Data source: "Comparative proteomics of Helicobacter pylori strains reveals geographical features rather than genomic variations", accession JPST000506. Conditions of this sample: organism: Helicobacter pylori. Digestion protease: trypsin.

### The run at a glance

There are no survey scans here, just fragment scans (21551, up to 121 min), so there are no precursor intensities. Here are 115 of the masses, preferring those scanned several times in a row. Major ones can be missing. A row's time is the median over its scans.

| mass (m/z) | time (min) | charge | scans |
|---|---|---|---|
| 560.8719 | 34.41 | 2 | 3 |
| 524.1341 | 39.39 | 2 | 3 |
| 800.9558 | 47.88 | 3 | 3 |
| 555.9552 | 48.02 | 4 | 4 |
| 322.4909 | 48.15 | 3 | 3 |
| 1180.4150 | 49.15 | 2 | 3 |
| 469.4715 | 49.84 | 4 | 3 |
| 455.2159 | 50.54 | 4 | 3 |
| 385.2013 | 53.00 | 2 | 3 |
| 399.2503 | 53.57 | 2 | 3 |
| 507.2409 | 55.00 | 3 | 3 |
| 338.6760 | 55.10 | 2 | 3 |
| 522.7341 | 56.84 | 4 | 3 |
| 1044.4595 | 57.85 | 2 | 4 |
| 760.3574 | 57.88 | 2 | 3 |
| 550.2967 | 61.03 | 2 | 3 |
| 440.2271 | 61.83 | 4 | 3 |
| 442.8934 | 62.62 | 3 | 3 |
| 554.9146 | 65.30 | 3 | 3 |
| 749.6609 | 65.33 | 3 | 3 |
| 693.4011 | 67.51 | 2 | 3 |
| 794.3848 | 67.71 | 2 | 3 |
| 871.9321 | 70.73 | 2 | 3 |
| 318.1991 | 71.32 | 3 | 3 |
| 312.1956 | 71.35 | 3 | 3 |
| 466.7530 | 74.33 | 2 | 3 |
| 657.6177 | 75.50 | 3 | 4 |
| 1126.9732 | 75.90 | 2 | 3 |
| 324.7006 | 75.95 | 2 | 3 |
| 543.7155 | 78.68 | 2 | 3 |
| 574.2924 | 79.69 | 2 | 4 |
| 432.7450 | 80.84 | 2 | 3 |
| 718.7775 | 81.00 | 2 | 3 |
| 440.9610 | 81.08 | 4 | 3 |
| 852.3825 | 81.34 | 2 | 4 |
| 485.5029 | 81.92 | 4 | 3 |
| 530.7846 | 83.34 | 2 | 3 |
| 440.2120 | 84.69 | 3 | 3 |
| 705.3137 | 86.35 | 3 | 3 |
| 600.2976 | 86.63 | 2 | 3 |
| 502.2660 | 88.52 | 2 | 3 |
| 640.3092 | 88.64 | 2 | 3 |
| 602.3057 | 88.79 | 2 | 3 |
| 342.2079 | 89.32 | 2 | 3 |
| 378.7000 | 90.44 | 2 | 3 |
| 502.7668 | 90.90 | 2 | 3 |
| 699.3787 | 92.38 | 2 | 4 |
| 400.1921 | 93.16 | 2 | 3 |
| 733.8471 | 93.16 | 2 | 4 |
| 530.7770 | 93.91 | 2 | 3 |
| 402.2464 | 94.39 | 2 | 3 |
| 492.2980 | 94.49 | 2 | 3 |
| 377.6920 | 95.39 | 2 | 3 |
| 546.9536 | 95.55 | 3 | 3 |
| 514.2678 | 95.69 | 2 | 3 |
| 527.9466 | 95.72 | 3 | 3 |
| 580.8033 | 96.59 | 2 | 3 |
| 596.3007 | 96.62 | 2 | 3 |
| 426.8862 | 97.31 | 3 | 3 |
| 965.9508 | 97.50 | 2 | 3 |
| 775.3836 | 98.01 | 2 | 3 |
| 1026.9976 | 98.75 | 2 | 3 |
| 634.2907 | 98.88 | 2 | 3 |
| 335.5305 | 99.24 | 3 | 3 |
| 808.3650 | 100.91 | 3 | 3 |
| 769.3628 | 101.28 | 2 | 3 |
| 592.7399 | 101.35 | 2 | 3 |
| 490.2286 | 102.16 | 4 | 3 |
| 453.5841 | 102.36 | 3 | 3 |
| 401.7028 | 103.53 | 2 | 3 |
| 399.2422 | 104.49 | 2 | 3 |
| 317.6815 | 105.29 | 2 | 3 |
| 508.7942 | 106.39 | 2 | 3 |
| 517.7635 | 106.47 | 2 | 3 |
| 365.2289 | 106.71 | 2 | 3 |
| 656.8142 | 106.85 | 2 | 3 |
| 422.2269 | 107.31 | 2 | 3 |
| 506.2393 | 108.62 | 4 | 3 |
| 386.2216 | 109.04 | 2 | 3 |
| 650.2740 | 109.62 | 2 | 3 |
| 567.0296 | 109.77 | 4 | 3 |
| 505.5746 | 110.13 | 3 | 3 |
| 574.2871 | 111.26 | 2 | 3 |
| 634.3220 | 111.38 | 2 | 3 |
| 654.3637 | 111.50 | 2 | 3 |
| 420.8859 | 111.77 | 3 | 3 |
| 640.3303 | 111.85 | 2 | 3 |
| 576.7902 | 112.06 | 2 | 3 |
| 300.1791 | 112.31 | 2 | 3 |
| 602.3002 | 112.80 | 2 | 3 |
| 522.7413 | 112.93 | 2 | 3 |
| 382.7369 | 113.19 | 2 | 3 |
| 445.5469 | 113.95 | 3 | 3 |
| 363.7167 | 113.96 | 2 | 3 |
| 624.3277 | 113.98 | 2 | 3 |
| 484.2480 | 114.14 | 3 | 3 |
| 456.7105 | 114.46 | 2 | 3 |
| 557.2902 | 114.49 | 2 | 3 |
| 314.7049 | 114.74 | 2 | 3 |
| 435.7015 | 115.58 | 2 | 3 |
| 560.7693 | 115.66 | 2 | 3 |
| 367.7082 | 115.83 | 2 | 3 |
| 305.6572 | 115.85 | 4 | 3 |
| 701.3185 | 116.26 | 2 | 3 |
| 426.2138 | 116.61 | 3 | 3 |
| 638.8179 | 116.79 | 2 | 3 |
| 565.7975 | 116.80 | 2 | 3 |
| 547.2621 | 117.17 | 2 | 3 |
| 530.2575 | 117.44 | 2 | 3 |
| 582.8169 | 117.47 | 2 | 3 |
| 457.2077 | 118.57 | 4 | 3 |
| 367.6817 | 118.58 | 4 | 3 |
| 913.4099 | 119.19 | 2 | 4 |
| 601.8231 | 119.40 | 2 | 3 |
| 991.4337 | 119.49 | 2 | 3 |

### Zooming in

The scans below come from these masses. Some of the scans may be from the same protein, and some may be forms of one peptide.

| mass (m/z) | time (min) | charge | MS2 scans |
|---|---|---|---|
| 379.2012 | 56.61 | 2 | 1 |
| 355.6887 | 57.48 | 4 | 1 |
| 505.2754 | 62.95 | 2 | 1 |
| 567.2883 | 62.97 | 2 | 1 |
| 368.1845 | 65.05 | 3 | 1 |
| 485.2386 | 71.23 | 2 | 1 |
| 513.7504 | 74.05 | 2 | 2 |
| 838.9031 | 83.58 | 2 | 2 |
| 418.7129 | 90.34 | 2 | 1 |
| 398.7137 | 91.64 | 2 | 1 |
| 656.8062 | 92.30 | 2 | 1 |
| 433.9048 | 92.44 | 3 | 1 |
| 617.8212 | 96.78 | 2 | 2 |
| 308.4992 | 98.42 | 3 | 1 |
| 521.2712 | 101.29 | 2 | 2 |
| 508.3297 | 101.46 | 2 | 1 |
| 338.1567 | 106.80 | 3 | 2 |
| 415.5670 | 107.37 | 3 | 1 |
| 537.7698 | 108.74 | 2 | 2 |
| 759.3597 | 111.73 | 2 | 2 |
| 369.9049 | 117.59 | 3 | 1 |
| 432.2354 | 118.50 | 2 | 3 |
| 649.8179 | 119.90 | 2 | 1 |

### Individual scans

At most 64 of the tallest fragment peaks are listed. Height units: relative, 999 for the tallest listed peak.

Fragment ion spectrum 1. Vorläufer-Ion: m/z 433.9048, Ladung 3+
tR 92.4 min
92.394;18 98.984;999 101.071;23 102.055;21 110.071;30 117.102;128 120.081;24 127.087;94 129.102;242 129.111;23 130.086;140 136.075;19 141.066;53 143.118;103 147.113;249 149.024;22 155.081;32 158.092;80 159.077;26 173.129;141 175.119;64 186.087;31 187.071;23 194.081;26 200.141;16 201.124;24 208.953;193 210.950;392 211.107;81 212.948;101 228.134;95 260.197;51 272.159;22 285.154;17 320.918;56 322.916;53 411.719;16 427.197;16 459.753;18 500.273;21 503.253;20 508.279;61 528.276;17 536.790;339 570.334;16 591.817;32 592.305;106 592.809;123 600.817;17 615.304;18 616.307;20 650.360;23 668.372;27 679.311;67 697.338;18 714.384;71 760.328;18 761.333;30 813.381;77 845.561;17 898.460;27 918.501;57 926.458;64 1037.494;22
Likeliest peptide: VQGPGSGRETAIK
Confidence in the match: near certain, 99%
Protein: Small ribosomal subunit protein uS11 (rpsK, Q9ZJT3)
Peak identities: 101.071 [immonium Q], 102.055 [immonium E], 129.102 [y1-H2O], 130.086 [y1-NH3], 147.113 [y1], 200.141 [a2], 211.107 [b2-NH3], 228.134 [b2], 260.197 [y2], 272.159 [y5-H2O(2+)], 285.154 [b3], 459.753 [y9(2+)], 508.279 [y10(2+)], 528.276 [y11-NH3(2+)], 536.790 [y11(2+)], 591.817 [y12-H2O(2+)], 592.305 [y12-NH3(2+)], 592.809 [y12-NH3(2+) iso1], 600.817 [y12(2+)], 918.501 [y9]

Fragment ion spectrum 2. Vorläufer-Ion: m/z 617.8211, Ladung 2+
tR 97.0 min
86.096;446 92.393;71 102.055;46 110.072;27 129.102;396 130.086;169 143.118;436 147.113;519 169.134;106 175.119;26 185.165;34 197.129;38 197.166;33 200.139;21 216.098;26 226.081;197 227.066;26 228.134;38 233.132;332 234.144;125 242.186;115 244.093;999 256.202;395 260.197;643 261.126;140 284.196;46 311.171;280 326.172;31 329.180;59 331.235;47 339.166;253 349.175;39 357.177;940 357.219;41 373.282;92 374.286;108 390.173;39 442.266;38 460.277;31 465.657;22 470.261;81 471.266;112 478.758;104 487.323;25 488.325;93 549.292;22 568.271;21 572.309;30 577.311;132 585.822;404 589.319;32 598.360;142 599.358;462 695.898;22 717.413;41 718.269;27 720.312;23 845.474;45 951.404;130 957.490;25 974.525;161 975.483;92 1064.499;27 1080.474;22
Likeliest peptide: M[+15.9949]LEQKEEALK
Confidence in the match: near certain, 99%
Protein: DUF2130 domain-containing protein (F7218_06250, A0A7K1P1I7)
Peak identities: 86.096 [immonium L/I], 102.055 [immonium E], 129.102 [y1-H2O], 130.086 [y1-NH3], 147.113 [y1], 197.129 [b2-CH4SO], 233.132 [a2], 242.186 [y2-H2O], 260.197 [y2], 261.126 [b2], 326.172 [b3-CH4SO], 331.235 [y3], 390.173 [b3], 442.266 [y4-H2O], 460.277 [y4], 478.758 [y8-H2O(2+)], 585.822 [precursor-CH4SO(2+)], 589.319 [y5], 717.413 [y6], 845.474 [y7], 957.490 [y8-NH3], 974.525 [y8]

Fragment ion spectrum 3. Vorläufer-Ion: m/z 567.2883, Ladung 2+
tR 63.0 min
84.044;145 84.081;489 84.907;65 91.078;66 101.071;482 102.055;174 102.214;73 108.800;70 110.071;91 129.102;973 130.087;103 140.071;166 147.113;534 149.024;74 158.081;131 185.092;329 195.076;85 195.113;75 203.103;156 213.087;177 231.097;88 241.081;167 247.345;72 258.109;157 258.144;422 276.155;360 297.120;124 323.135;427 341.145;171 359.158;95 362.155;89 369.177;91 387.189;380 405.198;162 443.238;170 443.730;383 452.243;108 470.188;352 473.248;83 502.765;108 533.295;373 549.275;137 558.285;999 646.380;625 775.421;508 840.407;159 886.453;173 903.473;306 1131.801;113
Likeliest peptide: ETQEIKEEK
Confidence in the match: near certain, 99%
Protein: Poly E-rich protein (HGK51_01640, A0ABD7CB17)
Peak identities: 84.044 [immonium E-H2O], 84.081 [immonium K-NH3], 101.071 [immonium Q], 102.055 [a1], 129.102 [y1-H2O], 130.087 [y1-NH3], 147.113 [y1], 203.103 [a2], 213.087 [b2-H2O], 231.097 [b2], 258.109 [int. QE], 258.144 [y2-H2O], 276.155 [y2], 341.145 [b3-H2O], 359.158 [b3], 387.189 [y3-H2O], 405.198 [y3], 443.238 [y7-H2O(2+)], 443.730 [y7-NH3(2+)], 452.243 [y7(2+)], 470.188 [b4-H2O], 502.765 [y8(2+)], 533.295 [y4], 558.285 [precursor-H2O(2+)], 646.380 [y5], 775.421 [y6], 840.407 [b7-H2O], 886.453 [y7-NH3], 903.473 [y7]

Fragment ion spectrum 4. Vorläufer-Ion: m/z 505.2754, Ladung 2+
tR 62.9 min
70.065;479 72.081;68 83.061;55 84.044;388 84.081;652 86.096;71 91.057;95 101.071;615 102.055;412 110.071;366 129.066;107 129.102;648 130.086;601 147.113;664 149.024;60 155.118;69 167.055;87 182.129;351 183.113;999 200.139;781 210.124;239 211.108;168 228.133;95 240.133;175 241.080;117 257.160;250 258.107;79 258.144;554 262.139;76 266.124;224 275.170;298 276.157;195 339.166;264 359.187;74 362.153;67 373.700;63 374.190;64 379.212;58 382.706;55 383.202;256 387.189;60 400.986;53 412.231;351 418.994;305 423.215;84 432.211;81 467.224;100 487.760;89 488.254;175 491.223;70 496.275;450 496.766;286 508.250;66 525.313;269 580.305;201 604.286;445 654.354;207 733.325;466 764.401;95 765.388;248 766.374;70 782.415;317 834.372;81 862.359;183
Likeliest peptide: QVQELHQK
Confidence in the match: near certain, 99%
Protein: DUF2130 domain-containing protein (F7218_06250, A0A7K1P1I7)
Peak identities: 72.081 [immonium V], 84.044 [immonium E-H2O], 84.081 [immonium K-NH3], 86.096 [immonium L/I], 101.071 [a1], 102.055 [immonium E], 110.071 [immonium H], 129.102 [y1-H2O], 130.086 [y1-NH3], 147.113 [y1], 200.139 [a2], 210.124 [b2-H2O], 211.108 [b2-NH3], 228.133 [b2], 257.160 [y2-H2O], 258.107 [int. QE], 258.144 [y2-NH3], 266.124 [int. HQ], 275.170 [y2], 339.166 [b3-NH3], 359.187 [b6-H2O(2+)], 382.706 [y6-H2O(2+)], 383.202 [y6-NH3(2+)], 412.231 [y3], 423.215 [b7-H2O(2+)], 467.224 [b4-H2O], 496.766 [precursor-NH3(2+)], 508.250 [int. QELH], 525.313 [y4], 580.305 [b5-H2O], 654.354 [y5], 764.401 [y6-H2O], 765.388 [y6-NH3], 782.415 [y6]

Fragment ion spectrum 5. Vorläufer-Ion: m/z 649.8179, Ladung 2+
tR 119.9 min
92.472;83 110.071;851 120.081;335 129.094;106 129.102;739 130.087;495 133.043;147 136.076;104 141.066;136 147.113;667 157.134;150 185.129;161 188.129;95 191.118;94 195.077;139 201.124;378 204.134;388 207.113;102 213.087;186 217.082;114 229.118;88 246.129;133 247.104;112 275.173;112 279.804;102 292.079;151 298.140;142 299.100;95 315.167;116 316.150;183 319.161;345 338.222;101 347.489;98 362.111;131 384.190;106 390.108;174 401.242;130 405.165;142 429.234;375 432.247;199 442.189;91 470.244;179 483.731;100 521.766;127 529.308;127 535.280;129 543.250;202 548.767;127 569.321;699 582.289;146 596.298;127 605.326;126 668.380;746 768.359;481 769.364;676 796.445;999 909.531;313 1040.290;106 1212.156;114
Likeliest peptide: GGDC[+57.0215]IQVVH[+57.0215]TR
Confidence in the match: likely, 70%
Protein: DUF2130 domain-containing protein (F7218_06250, A0A7K1P1I7), if the peptide is right
Peak identities: 110.071 [immonium H], 133.043 [immonium C(cam)], 362.111 [a4], 390.108 [b4], 470.244 [y3], 535.280 [y8(2+)], 569.321 [y4], 668.380 [y5], 796.445 [y6], 909.531 [y7]

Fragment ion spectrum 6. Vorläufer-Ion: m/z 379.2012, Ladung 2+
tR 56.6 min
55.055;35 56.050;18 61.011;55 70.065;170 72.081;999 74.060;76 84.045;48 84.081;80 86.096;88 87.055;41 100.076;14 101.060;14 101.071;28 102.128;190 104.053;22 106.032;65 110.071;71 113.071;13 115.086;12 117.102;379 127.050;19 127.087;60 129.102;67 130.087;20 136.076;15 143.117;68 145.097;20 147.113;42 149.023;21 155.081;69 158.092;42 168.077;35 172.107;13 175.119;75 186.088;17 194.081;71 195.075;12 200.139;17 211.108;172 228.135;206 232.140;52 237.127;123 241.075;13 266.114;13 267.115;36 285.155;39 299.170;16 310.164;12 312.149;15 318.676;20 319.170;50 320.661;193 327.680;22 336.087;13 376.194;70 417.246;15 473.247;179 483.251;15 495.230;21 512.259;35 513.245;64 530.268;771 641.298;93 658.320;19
Compared with scan 1, this peptide measures about 542.30 Da lighter. Shared peaks include that scan's b2 and b3. Moved by the same mass, divided by the ion's charge: that scan's y9 to 376.194 (y4 here), y10(2+) to 237.127 (y5(2+) here).
Likeliest peptide: VQGPGSGR
Confidence in the match: near certain, 99%
Protein: Small ribosomal subunit protein uS11 (rpsK, Q9ZJT3)
Peak identities: 70.065 [immonium P], 72.081 [immonium V], 84.045 [immonium Q-NH3], 101.071 [immonium Q], 127.087 [int. GP-CO], 155.081 [int. GP], 158.092 [y1-NH3], 175.119 [y1], 186.088 [int. QG], 200.139 [a2], 211.108 [b2-NH3], 228.135 [b2], 232.140 [y2], 237.127 [y5(2+)], 285.155 [b3], 319.170 [y3], 320.661 [y7-H2O(2+)], 376.194 [y4], 473.247 [y5], 512.259 [y6-H2O], 513.245 [y6-NH3], 530.268 [y6], 641.298 [y7-NH3], 658.320 [y7]

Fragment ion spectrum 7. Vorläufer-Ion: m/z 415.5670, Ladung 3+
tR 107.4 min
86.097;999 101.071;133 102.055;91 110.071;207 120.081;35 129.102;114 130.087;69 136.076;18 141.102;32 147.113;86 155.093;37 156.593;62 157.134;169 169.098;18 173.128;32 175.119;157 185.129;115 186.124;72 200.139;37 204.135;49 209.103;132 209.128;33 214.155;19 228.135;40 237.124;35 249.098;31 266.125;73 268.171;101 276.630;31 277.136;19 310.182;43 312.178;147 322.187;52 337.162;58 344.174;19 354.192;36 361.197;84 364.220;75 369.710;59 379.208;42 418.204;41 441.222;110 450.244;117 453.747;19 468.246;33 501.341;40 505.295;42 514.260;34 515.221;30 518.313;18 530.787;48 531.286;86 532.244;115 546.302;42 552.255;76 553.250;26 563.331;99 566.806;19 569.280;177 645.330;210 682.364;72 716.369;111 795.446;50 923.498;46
Likeliest peptide: IAHQLLQEHR
Confidence in the match: near certain, 99%
Protein: Dephospho-CoA kinase (coaE, Q9ZL12)
Peak identities: 86.097 [immonium L/I], 101.071 [immonium Q], 102.055 [immonium E], 110.071 [immonium H], 156.593 [y2(2+)], 157.134 [a2], 175.119 [y1], 185.129 [b2], 209.103 [int. AH], 266.125 [int. HQ], 276.630 [y4-NH3(2+)], 312.178 [y2], 322.187 [b3], 337.162 [int. AHQ], 354.192 [y8(3+)], 379.208 [int. HQL], 441.222 [y3], 450.244 [b4], 453.747 [y7-NH3(2+)], 530.787 [y8(2+)], 546.302 [b5-NH3], 552.255 [y4-NH3], 563.331 [b5], 569.280 [y4], 682.364 [y5], 795.446 [y6], 923.498 [y7]

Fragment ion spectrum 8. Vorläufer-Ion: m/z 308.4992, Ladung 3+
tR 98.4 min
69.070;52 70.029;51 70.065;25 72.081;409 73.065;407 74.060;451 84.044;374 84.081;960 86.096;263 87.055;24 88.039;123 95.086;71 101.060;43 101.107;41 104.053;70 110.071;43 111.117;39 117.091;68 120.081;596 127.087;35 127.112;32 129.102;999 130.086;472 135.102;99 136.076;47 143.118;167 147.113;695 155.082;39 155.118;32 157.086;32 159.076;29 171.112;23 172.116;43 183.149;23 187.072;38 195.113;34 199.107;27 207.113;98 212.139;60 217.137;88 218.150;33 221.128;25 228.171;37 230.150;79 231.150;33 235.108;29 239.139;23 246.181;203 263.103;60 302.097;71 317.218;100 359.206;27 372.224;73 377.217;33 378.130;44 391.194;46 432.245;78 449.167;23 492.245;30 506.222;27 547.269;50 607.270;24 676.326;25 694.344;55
Likeliest peptide: TKFDDAVK
Confidence in the match: near certain, 99%
Protein: a variant or close relative of DUF2130 domain-containing protein (F7218_06250, A0A7K1P1I7)
Peak identities: 72.081 [immonium V], 74.060 [y1(2+)], 84.081 [immonium K-NH3], 88.039 [immonium D], 101.107 [immonium K], 120.081 [immonium F], 129.102 [y1-H2O], 130.086 [y1-NH3], 143.118 [int. AV-CO], 147.113 [y1], 159.076 [int. DA-CO], 171.112 [int. AV], 187.072 [int. DA], 212.139 [b2-H2O], 228.171 [y2-H2O], 230.150 [b2], 235.108 [int. FD-CO], 246.181 [y2], 263.103 [int. FD], 302.097 [int. DDA], 317.218 [y3], 359.206 [b3-H2O], 377.217 [b3], 378.130 [int. FDD], 432.245 [y4], 449.167 [int. FDDA], 492.245 [b4], 506.222 [int. KFDD], 547.269 [y5], 607.270 [b5], 676.326 [y6-H2O], 694.344 [y6]

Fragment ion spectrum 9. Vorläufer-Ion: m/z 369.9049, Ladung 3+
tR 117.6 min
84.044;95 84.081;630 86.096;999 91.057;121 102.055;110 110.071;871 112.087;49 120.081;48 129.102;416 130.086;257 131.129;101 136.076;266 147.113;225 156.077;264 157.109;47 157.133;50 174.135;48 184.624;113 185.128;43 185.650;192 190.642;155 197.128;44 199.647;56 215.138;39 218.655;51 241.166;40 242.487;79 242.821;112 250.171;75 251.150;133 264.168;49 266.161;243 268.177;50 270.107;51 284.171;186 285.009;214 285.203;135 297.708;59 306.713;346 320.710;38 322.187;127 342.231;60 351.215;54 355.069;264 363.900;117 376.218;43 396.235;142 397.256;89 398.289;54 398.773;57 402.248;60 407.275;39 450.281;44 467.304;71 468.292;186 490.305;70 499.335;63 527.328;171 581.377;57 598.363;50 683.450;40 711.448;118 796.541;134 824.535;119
Likeliest peptide: RKLELALHK
Confidence in the match: near certain, 99%
Protein: TonB-system energizer ExbB (exbB, A0AAE7DVZ5) (or a close relative)
Peak identities: 84.044 [immonium E-H2O], 84.081 [immonium K-NH3], 86.096 [immonium L/I], 102.055 [immonium E], 110.071 [immonium H], 112.087 [immonium R-NH3], 129.102 [y1-H2O], 130.086 [y1-NH3], 147.113 [y1], 157.133 [int. LA-CO], 185.128 [int. LA], 190.642 [b3-H2O(2+)], 199.647 [b3(2+)], 251.150 [int. LH], 264.168 [b4(2+)], 266.161 [y2-H2O], 268.177 [b2-NH3], 284.171 [y2], 285.203 [b2], 320.710 [b5(2+)], 322.187 [int. ALH], 363.900 [precursor-H2O(3+)], 397.256 [y3], 398.289 [b3], 450.281 [y4-H2O], 468.292 [y4], 499.335 [a4], 527.328 [b4], 581.377 [y5], 711.448 [b6], 796.541 [a7], 824.535 [b7]

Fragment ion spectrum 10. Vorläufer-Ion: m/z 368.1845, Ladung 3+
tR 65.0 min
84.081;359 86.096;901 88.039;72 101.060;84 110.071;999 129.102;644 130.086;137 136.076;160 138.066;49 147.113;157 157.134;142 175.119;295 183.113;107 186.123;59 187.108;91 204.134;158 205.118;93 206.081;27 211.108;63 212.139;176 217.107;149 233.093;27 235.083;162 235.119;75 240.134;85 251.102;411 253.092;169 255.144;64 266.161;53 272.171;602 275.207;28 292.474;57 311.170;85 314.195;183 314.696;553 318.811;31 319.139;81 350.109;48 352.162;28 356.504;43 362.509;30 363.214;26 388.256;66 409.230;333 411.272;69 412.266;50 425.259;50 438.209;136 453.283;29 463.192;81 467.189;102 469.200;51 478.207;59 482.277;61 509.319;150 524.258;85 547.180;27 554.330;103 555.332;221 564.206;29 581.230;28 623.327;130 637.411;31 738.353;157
Likeliest peptide: LNHDVDHPR
Confidence in the match: near certain, 99%
Protein: Glutamine--fructose-6-phosphate aminotransferase [isomerizing] (glmS, A0AAE7PKJ3)
Peak identities: 86.096 [immonium L/I], 88.039 [immonium D], 110.071 [immonium H], 175.119 [y1], 205.118 [y3(2+)], 211.108 [b2-NH3], 235.119 [int. HP], 253.092 [int. HD], 255.144 [y2-NH3], 272.171 [y2], 292.474 [y7(3+)], 352.162 [int. HDV], 362.509 [precursor-NH3(3+)], 409.230 [y3], 438.209 [y7(2+)], 463.192 [b4-NH3], 467.189 [int. HDVD], 524.258 [y4], 623.327 [y5], 738.353 [y6]

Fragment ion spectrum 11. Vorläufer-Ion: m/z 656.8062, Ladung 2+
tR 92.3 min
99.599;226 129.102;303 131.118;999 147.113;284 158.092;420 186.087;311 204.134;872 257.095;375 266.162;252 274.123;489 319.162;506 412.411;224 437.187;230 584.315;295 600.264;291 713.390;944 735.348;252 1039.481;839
Likeliest peptide: IC[+57.0215]YYEHKDGK
Confidence in the match: near certain, 99%
Protein: Sodium:calcium antiporter (RGC53_02215, A0AAW8XC22)
Peak identities: 129.102 [y1-H2O], 147.113 [y1], 204.134 [y2], 266.162 [int. HK], 274.123 [b2], 319.162 [y3], 437.187 [b3], 584.315 [y5], 600.264 [y9(2+)], 1039.481 [y8]

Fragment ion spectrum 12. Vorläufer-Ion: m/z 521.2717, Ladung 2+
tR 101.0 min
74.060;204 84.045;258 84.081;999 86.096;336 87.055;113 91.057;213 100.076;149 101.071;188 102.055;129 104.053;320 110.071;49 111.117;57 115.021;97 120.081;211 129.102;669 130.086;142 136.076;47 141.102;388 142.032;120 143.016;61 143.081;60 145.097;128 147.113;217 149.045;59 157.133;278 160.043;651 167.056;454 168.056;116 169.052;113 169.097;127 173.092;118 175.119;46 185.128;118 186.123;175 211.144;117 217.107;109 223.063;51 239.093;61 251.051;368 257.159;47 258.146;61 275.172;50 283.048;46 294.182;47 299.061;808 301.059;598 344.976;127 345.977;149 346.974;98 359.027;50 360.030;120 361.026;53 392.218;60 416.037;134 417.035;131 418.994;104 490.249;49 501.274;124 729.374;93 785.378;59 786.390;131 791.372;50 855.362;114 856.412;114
Likeliest peptide: K[+57.0215]AAEYFQK
Confidence in the match: long shot, 20%
Not ruled out: [+57.0215]-KAAEYFQK, long shot, 15%
Too few site-determining ions to place the modification firmly.
Protein: beta-lactamase (hp1117, A5JGJ1), if the peptide is right
Peak identities (top candidate): 84.045 [immonium E-H2O], 84.081 [immonium K-NH3], 101.071 [immonium Q], 102.055 [immonium E], 120.081 [immonium F], 129.102 [y1-H2O], 130.086 [y1-NH3], 136.076 [immonium Y], 147.113 [y1], 257.159 [b2], 258.146 [y2-NH3], 275.172 [y2], 785.378 [y6], 856.412 [y7]

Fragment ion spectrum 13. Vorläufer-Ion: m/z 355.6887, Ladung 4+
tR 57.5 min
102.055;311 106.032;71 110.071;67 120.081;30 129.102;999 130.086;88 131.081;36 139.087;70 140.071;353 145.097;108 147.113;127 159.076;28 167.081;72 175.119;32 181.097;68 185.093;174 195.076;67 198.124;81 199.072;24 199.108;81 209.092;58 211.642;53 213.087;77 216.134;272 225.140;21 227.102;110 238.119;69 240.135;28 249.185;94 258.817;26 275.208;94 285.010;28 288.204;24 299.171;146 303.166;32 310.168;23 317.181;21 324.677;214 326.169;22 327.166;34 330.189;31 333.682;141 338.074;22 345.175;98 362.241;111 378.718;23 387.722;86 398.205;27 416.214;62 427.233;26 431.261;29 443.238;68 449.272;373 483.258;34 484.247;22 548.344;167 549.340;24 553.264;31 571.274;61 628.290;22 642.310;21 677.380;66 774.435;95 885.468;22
Likeliest peptide: ETASKEPEVSSKK
Confidence in the match: near certain, 99%
Protein: a variant or close relative of Sodium:calcium antiporter (RGC53_02215, A0AAW8XC22)
Peak identities: 102.055 [a1], 129.102 [y1-H2O], 130.086 [y1-NH3], 147.113 [y1], 213.087 [b2-H2O], 216.134 [y4-H2O(2+)], 225.140 [y4(2+)], 258.817 [y7(3+)], 275.208 [y2], 303.166 [int. SSK], 326.169 [int. PEV], 327.166 [int. SKE-H2O], 330.189 [y6-H2O(2+)], 345.175 [int. SKE], 362.241 [y3], 378.718 [y7-H2O(2+)], 387.722 [y7(2+)], 416.214 [int. ASKE], 431.261 [y4-H2O], 443.238 [y8-H2O(2+)], 449.272 [y4], 548.344 [y5], 628.290 [b6-H2O], 677.380 [y6], 774.435 [y7], 885.468 [y8-H2O]

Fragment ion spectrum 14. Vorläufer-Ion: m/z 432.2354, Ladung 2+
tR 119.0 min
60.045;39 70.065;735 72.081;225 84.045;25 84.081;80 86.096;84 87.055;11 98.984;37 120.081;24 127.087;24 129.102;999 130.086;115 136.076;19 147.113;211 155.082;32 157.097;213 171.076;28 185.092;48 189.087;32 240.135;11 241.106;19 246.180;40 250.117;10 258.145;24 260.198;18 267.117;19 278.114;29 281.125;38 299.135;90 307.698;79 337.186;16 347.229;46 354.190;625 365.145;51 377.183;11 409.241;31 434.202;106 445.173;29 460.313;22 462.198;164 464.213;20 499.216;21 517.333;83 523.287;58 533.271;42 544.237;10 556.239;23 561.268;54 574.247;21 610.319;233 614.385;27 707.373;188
Likeliest peptide: GVPSNYVK
Confidence in the match: near certain, 99%
Protein: beta-lactamase (hp1117, A5JGJ1)
Peak identities: 60.045 [immonium S], 70.065 [immonium P], 72.081 [immonium V], 84.081 [immonium K-NH3], 87.055 [immonium N], 129.102 [a2], 130.086 [y1-NH3], 136.076 [immonium Y], 147.113 [y1], 157.097 [b2], 185.092 [int. PS], 246.180 [y2], 250.117 [int. NY-CO], 278.114 [int. NY], 281.125 [int. PSN-H2O], 299.135 [int. PSN], 354.190 [y6(2+)], 365.145 [int. SNY], 377.183 [int. NYV], 409.241 [y3], 462.198 [int. PSNY], 464.213 [int. SNYV], 523.287 [y4], 561.268 [int. PSNYV], 610.319 [y5], 707.373 [y6]

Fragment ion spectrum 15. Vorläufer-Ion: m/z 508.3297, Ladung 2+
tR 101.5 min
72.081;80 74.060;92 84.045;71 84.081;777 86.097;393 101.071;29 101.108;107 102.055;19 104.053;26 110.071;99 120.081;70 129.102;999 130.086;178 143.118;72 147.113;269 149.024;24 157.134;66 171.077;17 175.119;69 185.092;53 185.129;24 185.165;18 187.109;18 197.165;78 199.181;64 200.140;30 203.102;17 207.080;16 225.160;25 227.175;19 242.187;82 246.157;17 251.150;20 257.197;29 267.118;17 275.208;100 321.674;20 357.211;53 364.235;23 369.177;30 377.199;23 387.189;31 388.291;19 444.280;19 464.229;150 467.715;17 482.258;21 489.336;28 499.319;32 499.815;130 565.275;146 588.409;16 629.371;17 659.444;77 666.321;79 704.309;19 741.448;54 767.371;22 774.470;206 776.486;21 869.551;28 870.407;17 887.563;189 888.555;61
Likeliest peptide: KLDAVTLKK
Confidence in the match: near certain, 99%
Protein: Sodium:calcium antiporter (RGC53_02215, A0AAW8XC22)
Peak identities: 72.081 [immonium V], 74.060 [immonium T], 84.081 [immonium K-NH3], 86.097 [immonium L/I], 101.108 [a1], 129.102 [y1-H2O], 130.086 [y1-NH3], 147.113 [y1], 225.160 [b2-NH3], 242.187 [b2], 257.197 [y2-H2O], 275.208 [y2], 357.211 [b3], 387.189 [int. DAVT], 388.291 [y3], 444.280 [y8(2+)], 489.336 [y4], 499.319 [precursor-H2O(2+)], 499.815 [precursor-NH3(2+)], 588.409 [y5], 659.444 [y6], 741.448 [b7], 774.470 [y7], 869.551 [b8], 887.563 [y8]

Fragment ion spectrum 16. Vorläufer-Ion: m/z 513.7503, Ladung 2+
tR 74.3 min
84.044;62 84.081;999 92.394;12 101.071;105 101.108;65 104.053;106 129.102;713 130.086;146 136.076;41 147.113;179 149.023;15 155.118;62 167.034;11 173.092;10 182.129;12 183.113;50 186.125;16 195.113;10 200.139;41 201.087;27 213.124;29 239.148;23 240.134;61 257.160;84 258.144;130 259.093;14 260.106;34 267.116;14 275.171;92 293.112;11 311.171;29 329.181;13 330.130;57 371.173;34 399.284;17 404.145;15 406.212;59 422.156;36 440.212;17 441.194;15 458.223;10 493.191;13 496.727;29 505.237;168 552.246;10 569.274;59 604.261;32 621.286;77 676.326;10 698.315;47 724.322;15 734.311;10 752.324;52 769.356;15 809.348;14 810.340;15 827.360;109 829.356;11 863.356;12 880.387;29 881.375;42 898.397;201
Likeliest peptide: KAEEYMQK
Confidence in the match: near certain, 99%
Protein: beta-lactamase (hp1117, A5JGJ1)
Peak identities: 84.044 [immonium E-H2O], 84.081 [immonium K-NH3], 101.071 [immonium Q], 101.108 [a1], 104.053 [immonium M], 129.102 [y1-H2O], 130.086 [y1-NH3], 136.076 [immonium Y], 147.113 [y1], 173.092 [int. AE-CO], 182.129 [b2-H2O], 183.113 [b2-NH3], 200.139 [b2], 201.087 [int. AE], 257.160 [y2-H2O], 258.144 [y2-NH3], 259.093 [int. EE], 260.106 [int. MQ], 275.171 [y2], 293.112 [int. EY], 311.171 [b3-H2O], 329.181 [b3], 330.130 [int. AEE], 404.145 [int. EEY-H2O], 406.212 [y3], 422.156 [int. EEY], 440.212 [b4-H2O], 441.194 [b4-NH3], 458.223 [b4], 493.191 [int. AEEY], 505.237 [precursor-NH3(2+)], 552.246 [y4-NH3], 569.274 [y4], 604.261 [b5-NH3], 621.286 [b5], 698.315 [y5], 734.311 [b6-H2O], 752.324 [b6], 809.348 [y6-H2O], 810.340 [y6-NH3], 827.360 [y6], 863.356 [b7-NH3], 880.387 [b7], 881.375 [y7-NH3], 898.397 [y7]

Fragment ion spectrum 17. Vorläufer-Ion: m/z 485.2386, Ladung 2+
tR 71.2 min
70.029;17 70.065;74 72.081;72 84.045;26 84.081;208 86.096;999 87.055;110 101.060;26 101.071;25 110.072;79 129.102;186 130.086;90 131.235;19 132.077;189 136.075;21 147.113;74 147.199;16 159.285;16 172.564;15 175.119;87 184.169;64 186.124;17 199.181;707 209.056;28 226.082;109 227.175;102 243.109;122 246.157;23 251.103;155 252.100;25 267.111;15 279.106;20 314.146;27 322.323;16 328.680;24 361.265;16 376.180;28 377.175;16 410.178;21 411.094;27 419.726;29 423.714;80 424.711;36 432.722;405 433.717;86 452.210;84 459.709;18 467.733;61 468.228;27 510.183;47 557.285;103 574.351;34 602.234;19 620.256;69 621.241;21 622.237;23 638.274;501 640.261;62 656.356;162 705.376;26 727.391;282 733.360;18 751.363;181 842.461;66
Likeliest peptide: unknown

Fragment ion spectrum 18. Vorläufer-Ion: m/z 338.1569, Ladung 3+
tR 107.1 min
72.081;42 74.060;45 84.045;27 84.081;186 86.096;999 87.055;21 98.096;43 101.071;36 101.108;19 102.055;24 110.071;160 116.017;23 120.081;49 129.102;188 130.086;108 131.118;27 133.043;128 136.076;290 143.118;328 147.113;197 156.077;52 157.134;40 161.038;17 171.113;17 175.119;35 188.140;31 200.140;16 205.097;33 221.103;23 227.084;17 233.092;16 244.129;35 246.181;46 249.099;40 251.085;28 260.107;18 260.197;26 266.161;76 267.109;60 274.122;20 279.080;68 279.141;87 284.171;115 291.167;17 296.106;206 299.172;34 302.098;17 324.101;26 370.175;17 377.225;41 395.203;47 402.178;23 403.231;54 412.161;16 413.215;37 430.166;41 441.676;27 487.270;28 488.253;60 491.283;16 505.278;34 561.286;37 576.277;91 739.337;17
Against scan 11, the neutral mass is about 300.15 Da lighter. Shared peaks include that scan's b2 and y1. Shifted by that mass: scan 11's y5 to 284.171 (y2 here), y8 to 739.337 (y5 here).
Likeliest peptide: IC[+57.0215]YYEHK
Confidence in the match: near certain, 99%
Protein: Sodium:calcium antiporter (RGC53_02215, A0AAW8XC22)
Peak identities: 74.060 [y1(2+)], 84.045 [immonium E-H2O], 84.081 [immonium K-NH3], 86.096 [immonium L/I], 101.108 [immonium K], 102.055 [immonium E], 110.071 [immonium H], 129.102 [y1-H2O], 130.086 [y1-NH3], 133.043 [immonium C(cam)], 136.076 [immonium Y], 147.113 [y1], 249.099 [int. EH-H2O], 266.161 [y2-H2O], 267.109 [int. EH], 274.122 [b2], 284.171 [y2], 296.106 [int. C[+57.0215]Y-CO], 324.101 [int. C[+57.0215]Y], 370.175 [y5(2+)], 395.203 [y3-H2O], 413.215 [y3], 441.676 [y6-NH3(2+)], 576.277 [y4], 739.337 [y5]

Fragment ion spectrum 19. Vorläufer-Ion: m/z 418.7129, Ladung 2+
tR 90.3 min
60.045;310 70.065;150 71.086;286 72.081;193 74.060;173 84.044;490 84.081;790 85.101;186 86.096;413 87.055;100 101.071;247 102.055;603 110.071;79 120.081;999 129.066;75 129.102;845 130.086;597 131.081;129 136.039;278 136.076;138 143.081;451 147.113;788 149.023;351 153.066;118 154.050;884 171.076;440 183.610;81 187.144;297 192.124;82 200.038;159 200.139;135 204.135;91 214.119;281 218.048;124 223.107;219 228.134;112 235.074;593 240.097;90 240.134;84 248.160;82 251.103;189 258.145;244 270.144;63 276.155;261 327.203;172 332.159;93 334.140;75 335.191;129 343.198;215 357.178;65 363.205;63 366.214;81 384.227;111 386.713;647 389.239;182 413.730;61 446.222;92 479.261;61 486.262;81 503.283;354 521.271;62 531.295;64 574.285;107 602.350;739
Likeliest peptide: SM[+15.9949]VNLEK
Confidence in the match: near certain, 99%
Protein: Sodium:calcium antiporter (RGC53_02215, A0AAW8XC22)
Peak identities: 60.045 [a1], 72.081 [immonium V], 84.044 [immonium E-H2O], 84.081 [immonium K-NH3], 86.096 [immonium L/I], 87.055 [immonium N], 102.055 [immonium E], 129.102 [y1-H2O], 130.086 [y1-NH3], 147.113 [y1], 171.076 [b2-CH4SO], 235.074 [b2], 258.145 [y2-H2O], 270.144 [b3-CH4SO], 276.155 [y2], 327.203 [int. VNL], 334.140 [b3], 357.178 [int. NLE], 386.713 [precursor-CH4SO(2+)], 389.239 [y3], 503.283 [y4], 602.350 [y5]

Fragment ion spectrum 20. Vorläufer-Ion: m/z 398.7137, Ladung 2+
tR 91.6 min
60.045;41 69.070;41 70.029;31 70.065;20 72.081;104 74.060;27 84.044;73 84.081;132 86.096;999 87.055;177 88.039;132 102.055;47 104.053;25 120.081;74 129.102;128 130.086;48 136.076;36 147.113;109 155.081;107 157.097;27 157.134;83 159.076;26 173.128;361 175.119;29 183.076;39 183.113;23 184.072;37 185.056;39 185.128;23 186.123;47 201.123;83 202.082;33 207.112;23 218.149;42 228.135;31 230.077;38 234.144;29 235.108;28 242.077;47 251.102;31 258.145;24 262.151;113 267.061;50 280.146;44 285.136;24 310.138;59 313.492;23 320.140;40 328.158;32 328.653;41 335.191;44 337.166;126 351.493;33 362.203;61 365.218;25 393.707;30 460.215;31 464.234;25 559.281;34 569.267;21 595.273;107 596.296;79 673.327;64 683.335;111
Likeliest peptide: LSSFSQK
Confidence in the match: likely, 80%
Protein: Lipopolysaccharide biosynthesis protein (C2R92_01395, A0A2T6SXF9), if the peptide is right
Peak identities: 60.045 [immonium S], 84.044 [immonium Q-NH3], 84.081 [immonium K-NH3], 86.096 [immonium L/I], 120.081 [immonium F], 129.102 [y1-H2O], 130.086 [y1-NH3], 147.113 [y1], 173.128 [a2], 183.113 [b2-H2O], 201.123 [b2], 207.112 [int. SF-CO], 235.108 [int. SF], 258.145 [y2-NH3], 362.203 [y3], 683.335 [y6]

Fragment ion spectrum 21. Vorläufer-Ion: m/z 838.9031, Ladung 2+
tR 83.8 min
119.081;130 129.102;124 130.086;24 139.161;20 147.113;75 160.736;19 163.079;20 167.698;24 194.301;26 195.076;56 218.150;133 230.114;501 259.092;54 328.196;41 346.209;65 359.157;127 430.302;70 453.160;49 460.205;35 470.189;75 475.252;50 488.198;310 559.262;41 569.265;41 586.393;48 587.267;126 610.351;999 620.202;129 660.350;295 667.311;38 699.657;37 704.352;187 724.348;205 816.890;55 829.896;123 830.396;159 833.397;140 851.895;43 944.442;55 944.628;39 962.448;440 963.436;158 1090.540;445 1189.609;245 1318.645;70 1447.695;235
Likeliest peptide: EQESIKEETQEQAK
Confidence in the match: near certain, 98%
Protein: a variant or close relative of Poly E-rich protein (HGK51_01640, A0ABD7CB17)
Peak identities: 129.102 [y1-H2O], 130.086 [y1-NH3], 147.113 [y1], 218.150 [y2], 230.114 [a2], 259.092 [int. EE], 328.196 [y3-H2O], 346.209 [y3], 359.157 [a3], 475.252 [y4], 488.198 [int. EETQ], 587.267 [b5], 704.352 [y6], 829.896 [precursor-H2O(2+)], 830.396 [precursor-NH3(2+)], 833.397 [y7], 944.442 [y8-H2O], 962.448 [y8], 1090.540 [y9]

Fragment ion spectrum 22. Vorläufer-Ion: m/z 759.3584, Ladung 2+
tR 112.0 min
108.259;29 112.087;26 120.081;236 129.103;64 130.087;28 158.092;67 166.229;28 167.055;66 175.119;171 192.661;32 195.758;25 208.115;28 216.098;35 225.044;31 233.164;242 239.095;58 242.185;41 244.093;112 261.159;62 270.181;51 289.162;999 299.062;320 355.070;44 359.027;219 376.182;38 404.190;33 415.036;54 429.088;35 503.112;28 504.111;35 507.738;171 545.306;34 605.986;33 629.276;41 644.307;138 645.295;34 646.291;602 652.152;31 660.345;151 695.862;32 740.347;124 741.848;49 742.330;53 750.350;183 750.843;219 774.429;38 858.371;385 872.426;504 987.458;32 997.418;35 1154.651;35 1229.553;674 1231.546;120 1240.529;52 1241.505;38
Likeliest peptide: FINERPDNQDGGR
Confidence in the match: near certain, 99%
Protein: TonB-dependent receptor family protein (F7218_04630, A0A7K1P0Z6)
Peak identities: 112.087 [immonium R-NH3], 120.081 [immonium F], 158.092 [y1-NH3], 175.119 [y1], 216.098 [int. NE-CO], 233.164 [a2], 244.093 [int. NE], 261.159 [b2], 289.162 [y3], 404.190 [y4], 507.738 [y9(2+)], 629.276 [y11(2+)], 646.291 [y6], 660.345 [b5], 750.350 [precursor-H2O(2+)], 750.843 [precursor-NH3(2+)], 858.371 [y8], 872.426 [b7], 1229.553 [b10], 1240.529 [y11-NH3]

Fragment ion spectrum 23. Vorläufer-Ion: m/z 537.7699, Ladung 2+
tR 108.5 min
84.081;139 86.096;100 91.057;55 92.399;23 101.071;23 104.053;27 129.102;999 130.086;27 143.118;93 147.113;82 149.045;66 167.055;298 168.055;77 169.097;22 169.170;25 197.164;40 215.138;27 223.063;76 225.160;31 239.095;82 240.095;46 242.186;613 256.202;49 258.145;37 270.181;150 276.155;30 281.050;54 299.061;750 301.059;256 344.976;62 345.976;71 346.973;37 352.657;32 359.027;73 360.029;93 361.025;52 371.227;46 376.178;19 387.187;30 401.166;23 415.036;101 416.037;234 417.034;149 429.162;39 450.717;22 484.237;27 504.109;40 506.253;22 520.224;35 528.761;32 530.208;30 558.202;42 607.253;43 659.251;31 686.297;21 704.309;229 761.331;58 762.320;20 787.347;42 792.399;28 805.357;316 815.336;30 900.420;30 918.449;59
Likeliest peptide: [+57.0215]-VLTPSDEEK
Confidence in the match: likely, 70%
Protein: Uncharacterized protein (CV728_00380, A0A0B2EVQ1), if the peptide is right
Peak identities: 84.081 [immonium K-NH3], 86.096 [immonium L/I], 129.102 [a1], 130.086 [y1-NH3], 147.113 [y1], 215.138 [int. LT], 242.186 [a2], 258.145 [y2-H2O], 270.181 [b2], 276.155 [y2], 352.657 [y6(2+)], 371.227 [b3], 387.187 [y3-H2O], 401.166 [int. TPSD], 429.162 [int. PSDE], 450.717 [y8-H2O(2+)], 520.224 [y4], 528.761 [precursor-H2O(2+)], 558.202 [int. PSDEE], 607.253 [y5], 686.297 [y6-H2O], 704.309 [y6], 787.347 [y7-H2O], 805.357 [y7]

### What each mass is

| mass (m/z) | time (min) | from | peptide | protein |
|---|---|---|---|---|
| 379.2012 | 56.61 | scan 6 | VQGPGSGR | rpsK |
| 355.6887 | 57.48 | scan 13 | ETASKEPEVSSKK | a variant or close relative of Sodium:calcium antiporter (A0AAW8XC22) |
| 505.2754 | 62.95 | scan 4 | QVQELHQK | DUF2130 domain-containing protein (A0A7K1P1I7) |
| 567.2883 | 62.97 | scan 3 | ETQEIKEEK | Poly E-rich protein (A0ABD7CB17) |
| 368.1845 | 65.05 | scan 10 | LNHDVDHPR | glmS |
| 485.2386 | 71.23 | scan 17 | unknown | - |
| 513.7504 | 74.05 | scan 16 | KAEEYMQK | beta-lactamase (A5JGJ1) |
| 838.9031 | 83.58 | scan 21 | EQESIKEETQEQAK | a variant or close relative of Poly E-rich protein (A0ABD7CB17) |
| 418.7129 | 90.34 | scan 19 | SM[+15.9949]VNLEK | Sodium:calcium antiporter (A0AAW8XC22) |
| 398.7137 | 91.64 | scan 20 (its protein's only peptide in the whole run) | LSSFSQK (uncertain) | Lipopolysaccharide biosynthesis protein (A0A2T6SXF9), if the peptide is right (rests on one peptide) |
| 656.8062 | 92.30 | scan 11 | IC[+57.0215]YYEHKDGK | Sodium:calcium antiporter (A0AAW8XC22) |
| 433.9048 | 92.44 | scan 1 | VQGPGSGRETAIK | rpsK |
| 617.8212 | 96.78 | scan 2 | M[+15.9949]LEQKEEALK | DUF2130 domain-containing protein (A0A7K1P1I7) |
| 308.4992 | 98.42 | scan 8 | TKFDDAVK | a variant or close relative of DUF2130 domain-containing protein (A0A7K1P1I7) |
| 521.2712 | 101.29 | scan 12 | K[+57.0215]AAEYFQK (only a guess) | beta-lactamase (A5JGJ1), if the peptide is right |
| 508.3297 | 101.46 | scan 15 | KLDAVTLKK | Sodium:calcium antiporter (A0AAW8XC22) |
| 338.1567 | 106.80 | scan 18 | IC[+57.0215]YYEHK | Sodium:calcium antiporter (A0AAW8XC22) |
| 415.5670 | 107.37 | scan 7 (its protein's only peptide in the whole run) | IAHQLLQEHR | coaE (rests on one peptide) |
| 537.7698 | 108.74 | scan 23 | [+57.0215]-VLTPSDEEK (uncertain) | Uncharacterized protein (A0A0B2EVQ1), if the peptide is right |
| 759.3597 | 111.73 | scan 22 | FINERPDNQDGGR | TonB-dependent receptor family protein (A0A7K1P0Z6) |
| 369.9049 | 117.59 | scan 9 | RKLELALHK | exbB (or a close relative) |
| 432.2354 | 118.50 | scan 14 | GVPSNYVK | beta-lactamase (A5JGJ1) |
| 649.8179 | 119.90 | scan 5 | GGDC[+57.0215]IQVVH[+57.0215]TR (uncertain) | DUF2130 domain-containing protein (A0A7K1P1I7), if the peptide is right |

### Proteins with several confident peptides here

- Scans 1 and 6: 2 peptides of Small ribosomal subunit protein uS11 (rpsK, Q9ZJT3). These scans cover residues 87-99 of its 131 residues.
- Scans 2, 4 and 8: 3 peptides of DUF2130 domain-containing protein (F7218_06250, A0A7K1P1I7) or of its close relatives. Scan 5 may belong here too.
- Scans 3 and 21: 2 peptides of Poly E-rich protein (HGK51_01640, A0ABD7CB17) or of its close relatives.
- Scans 11, 13, 15, 18 and 19: 5 peptides of Sodium:calcium antiporter (RGC53_02215, A0AAW8XC22) or of its close relatives.
- Scans 14 and 16: 2 peptides of beta-lactamase (hp1117, A5JGJ1). These scans cover residues 151-158 and 233-240 of its 258 residues. Scan 12 may belong here too.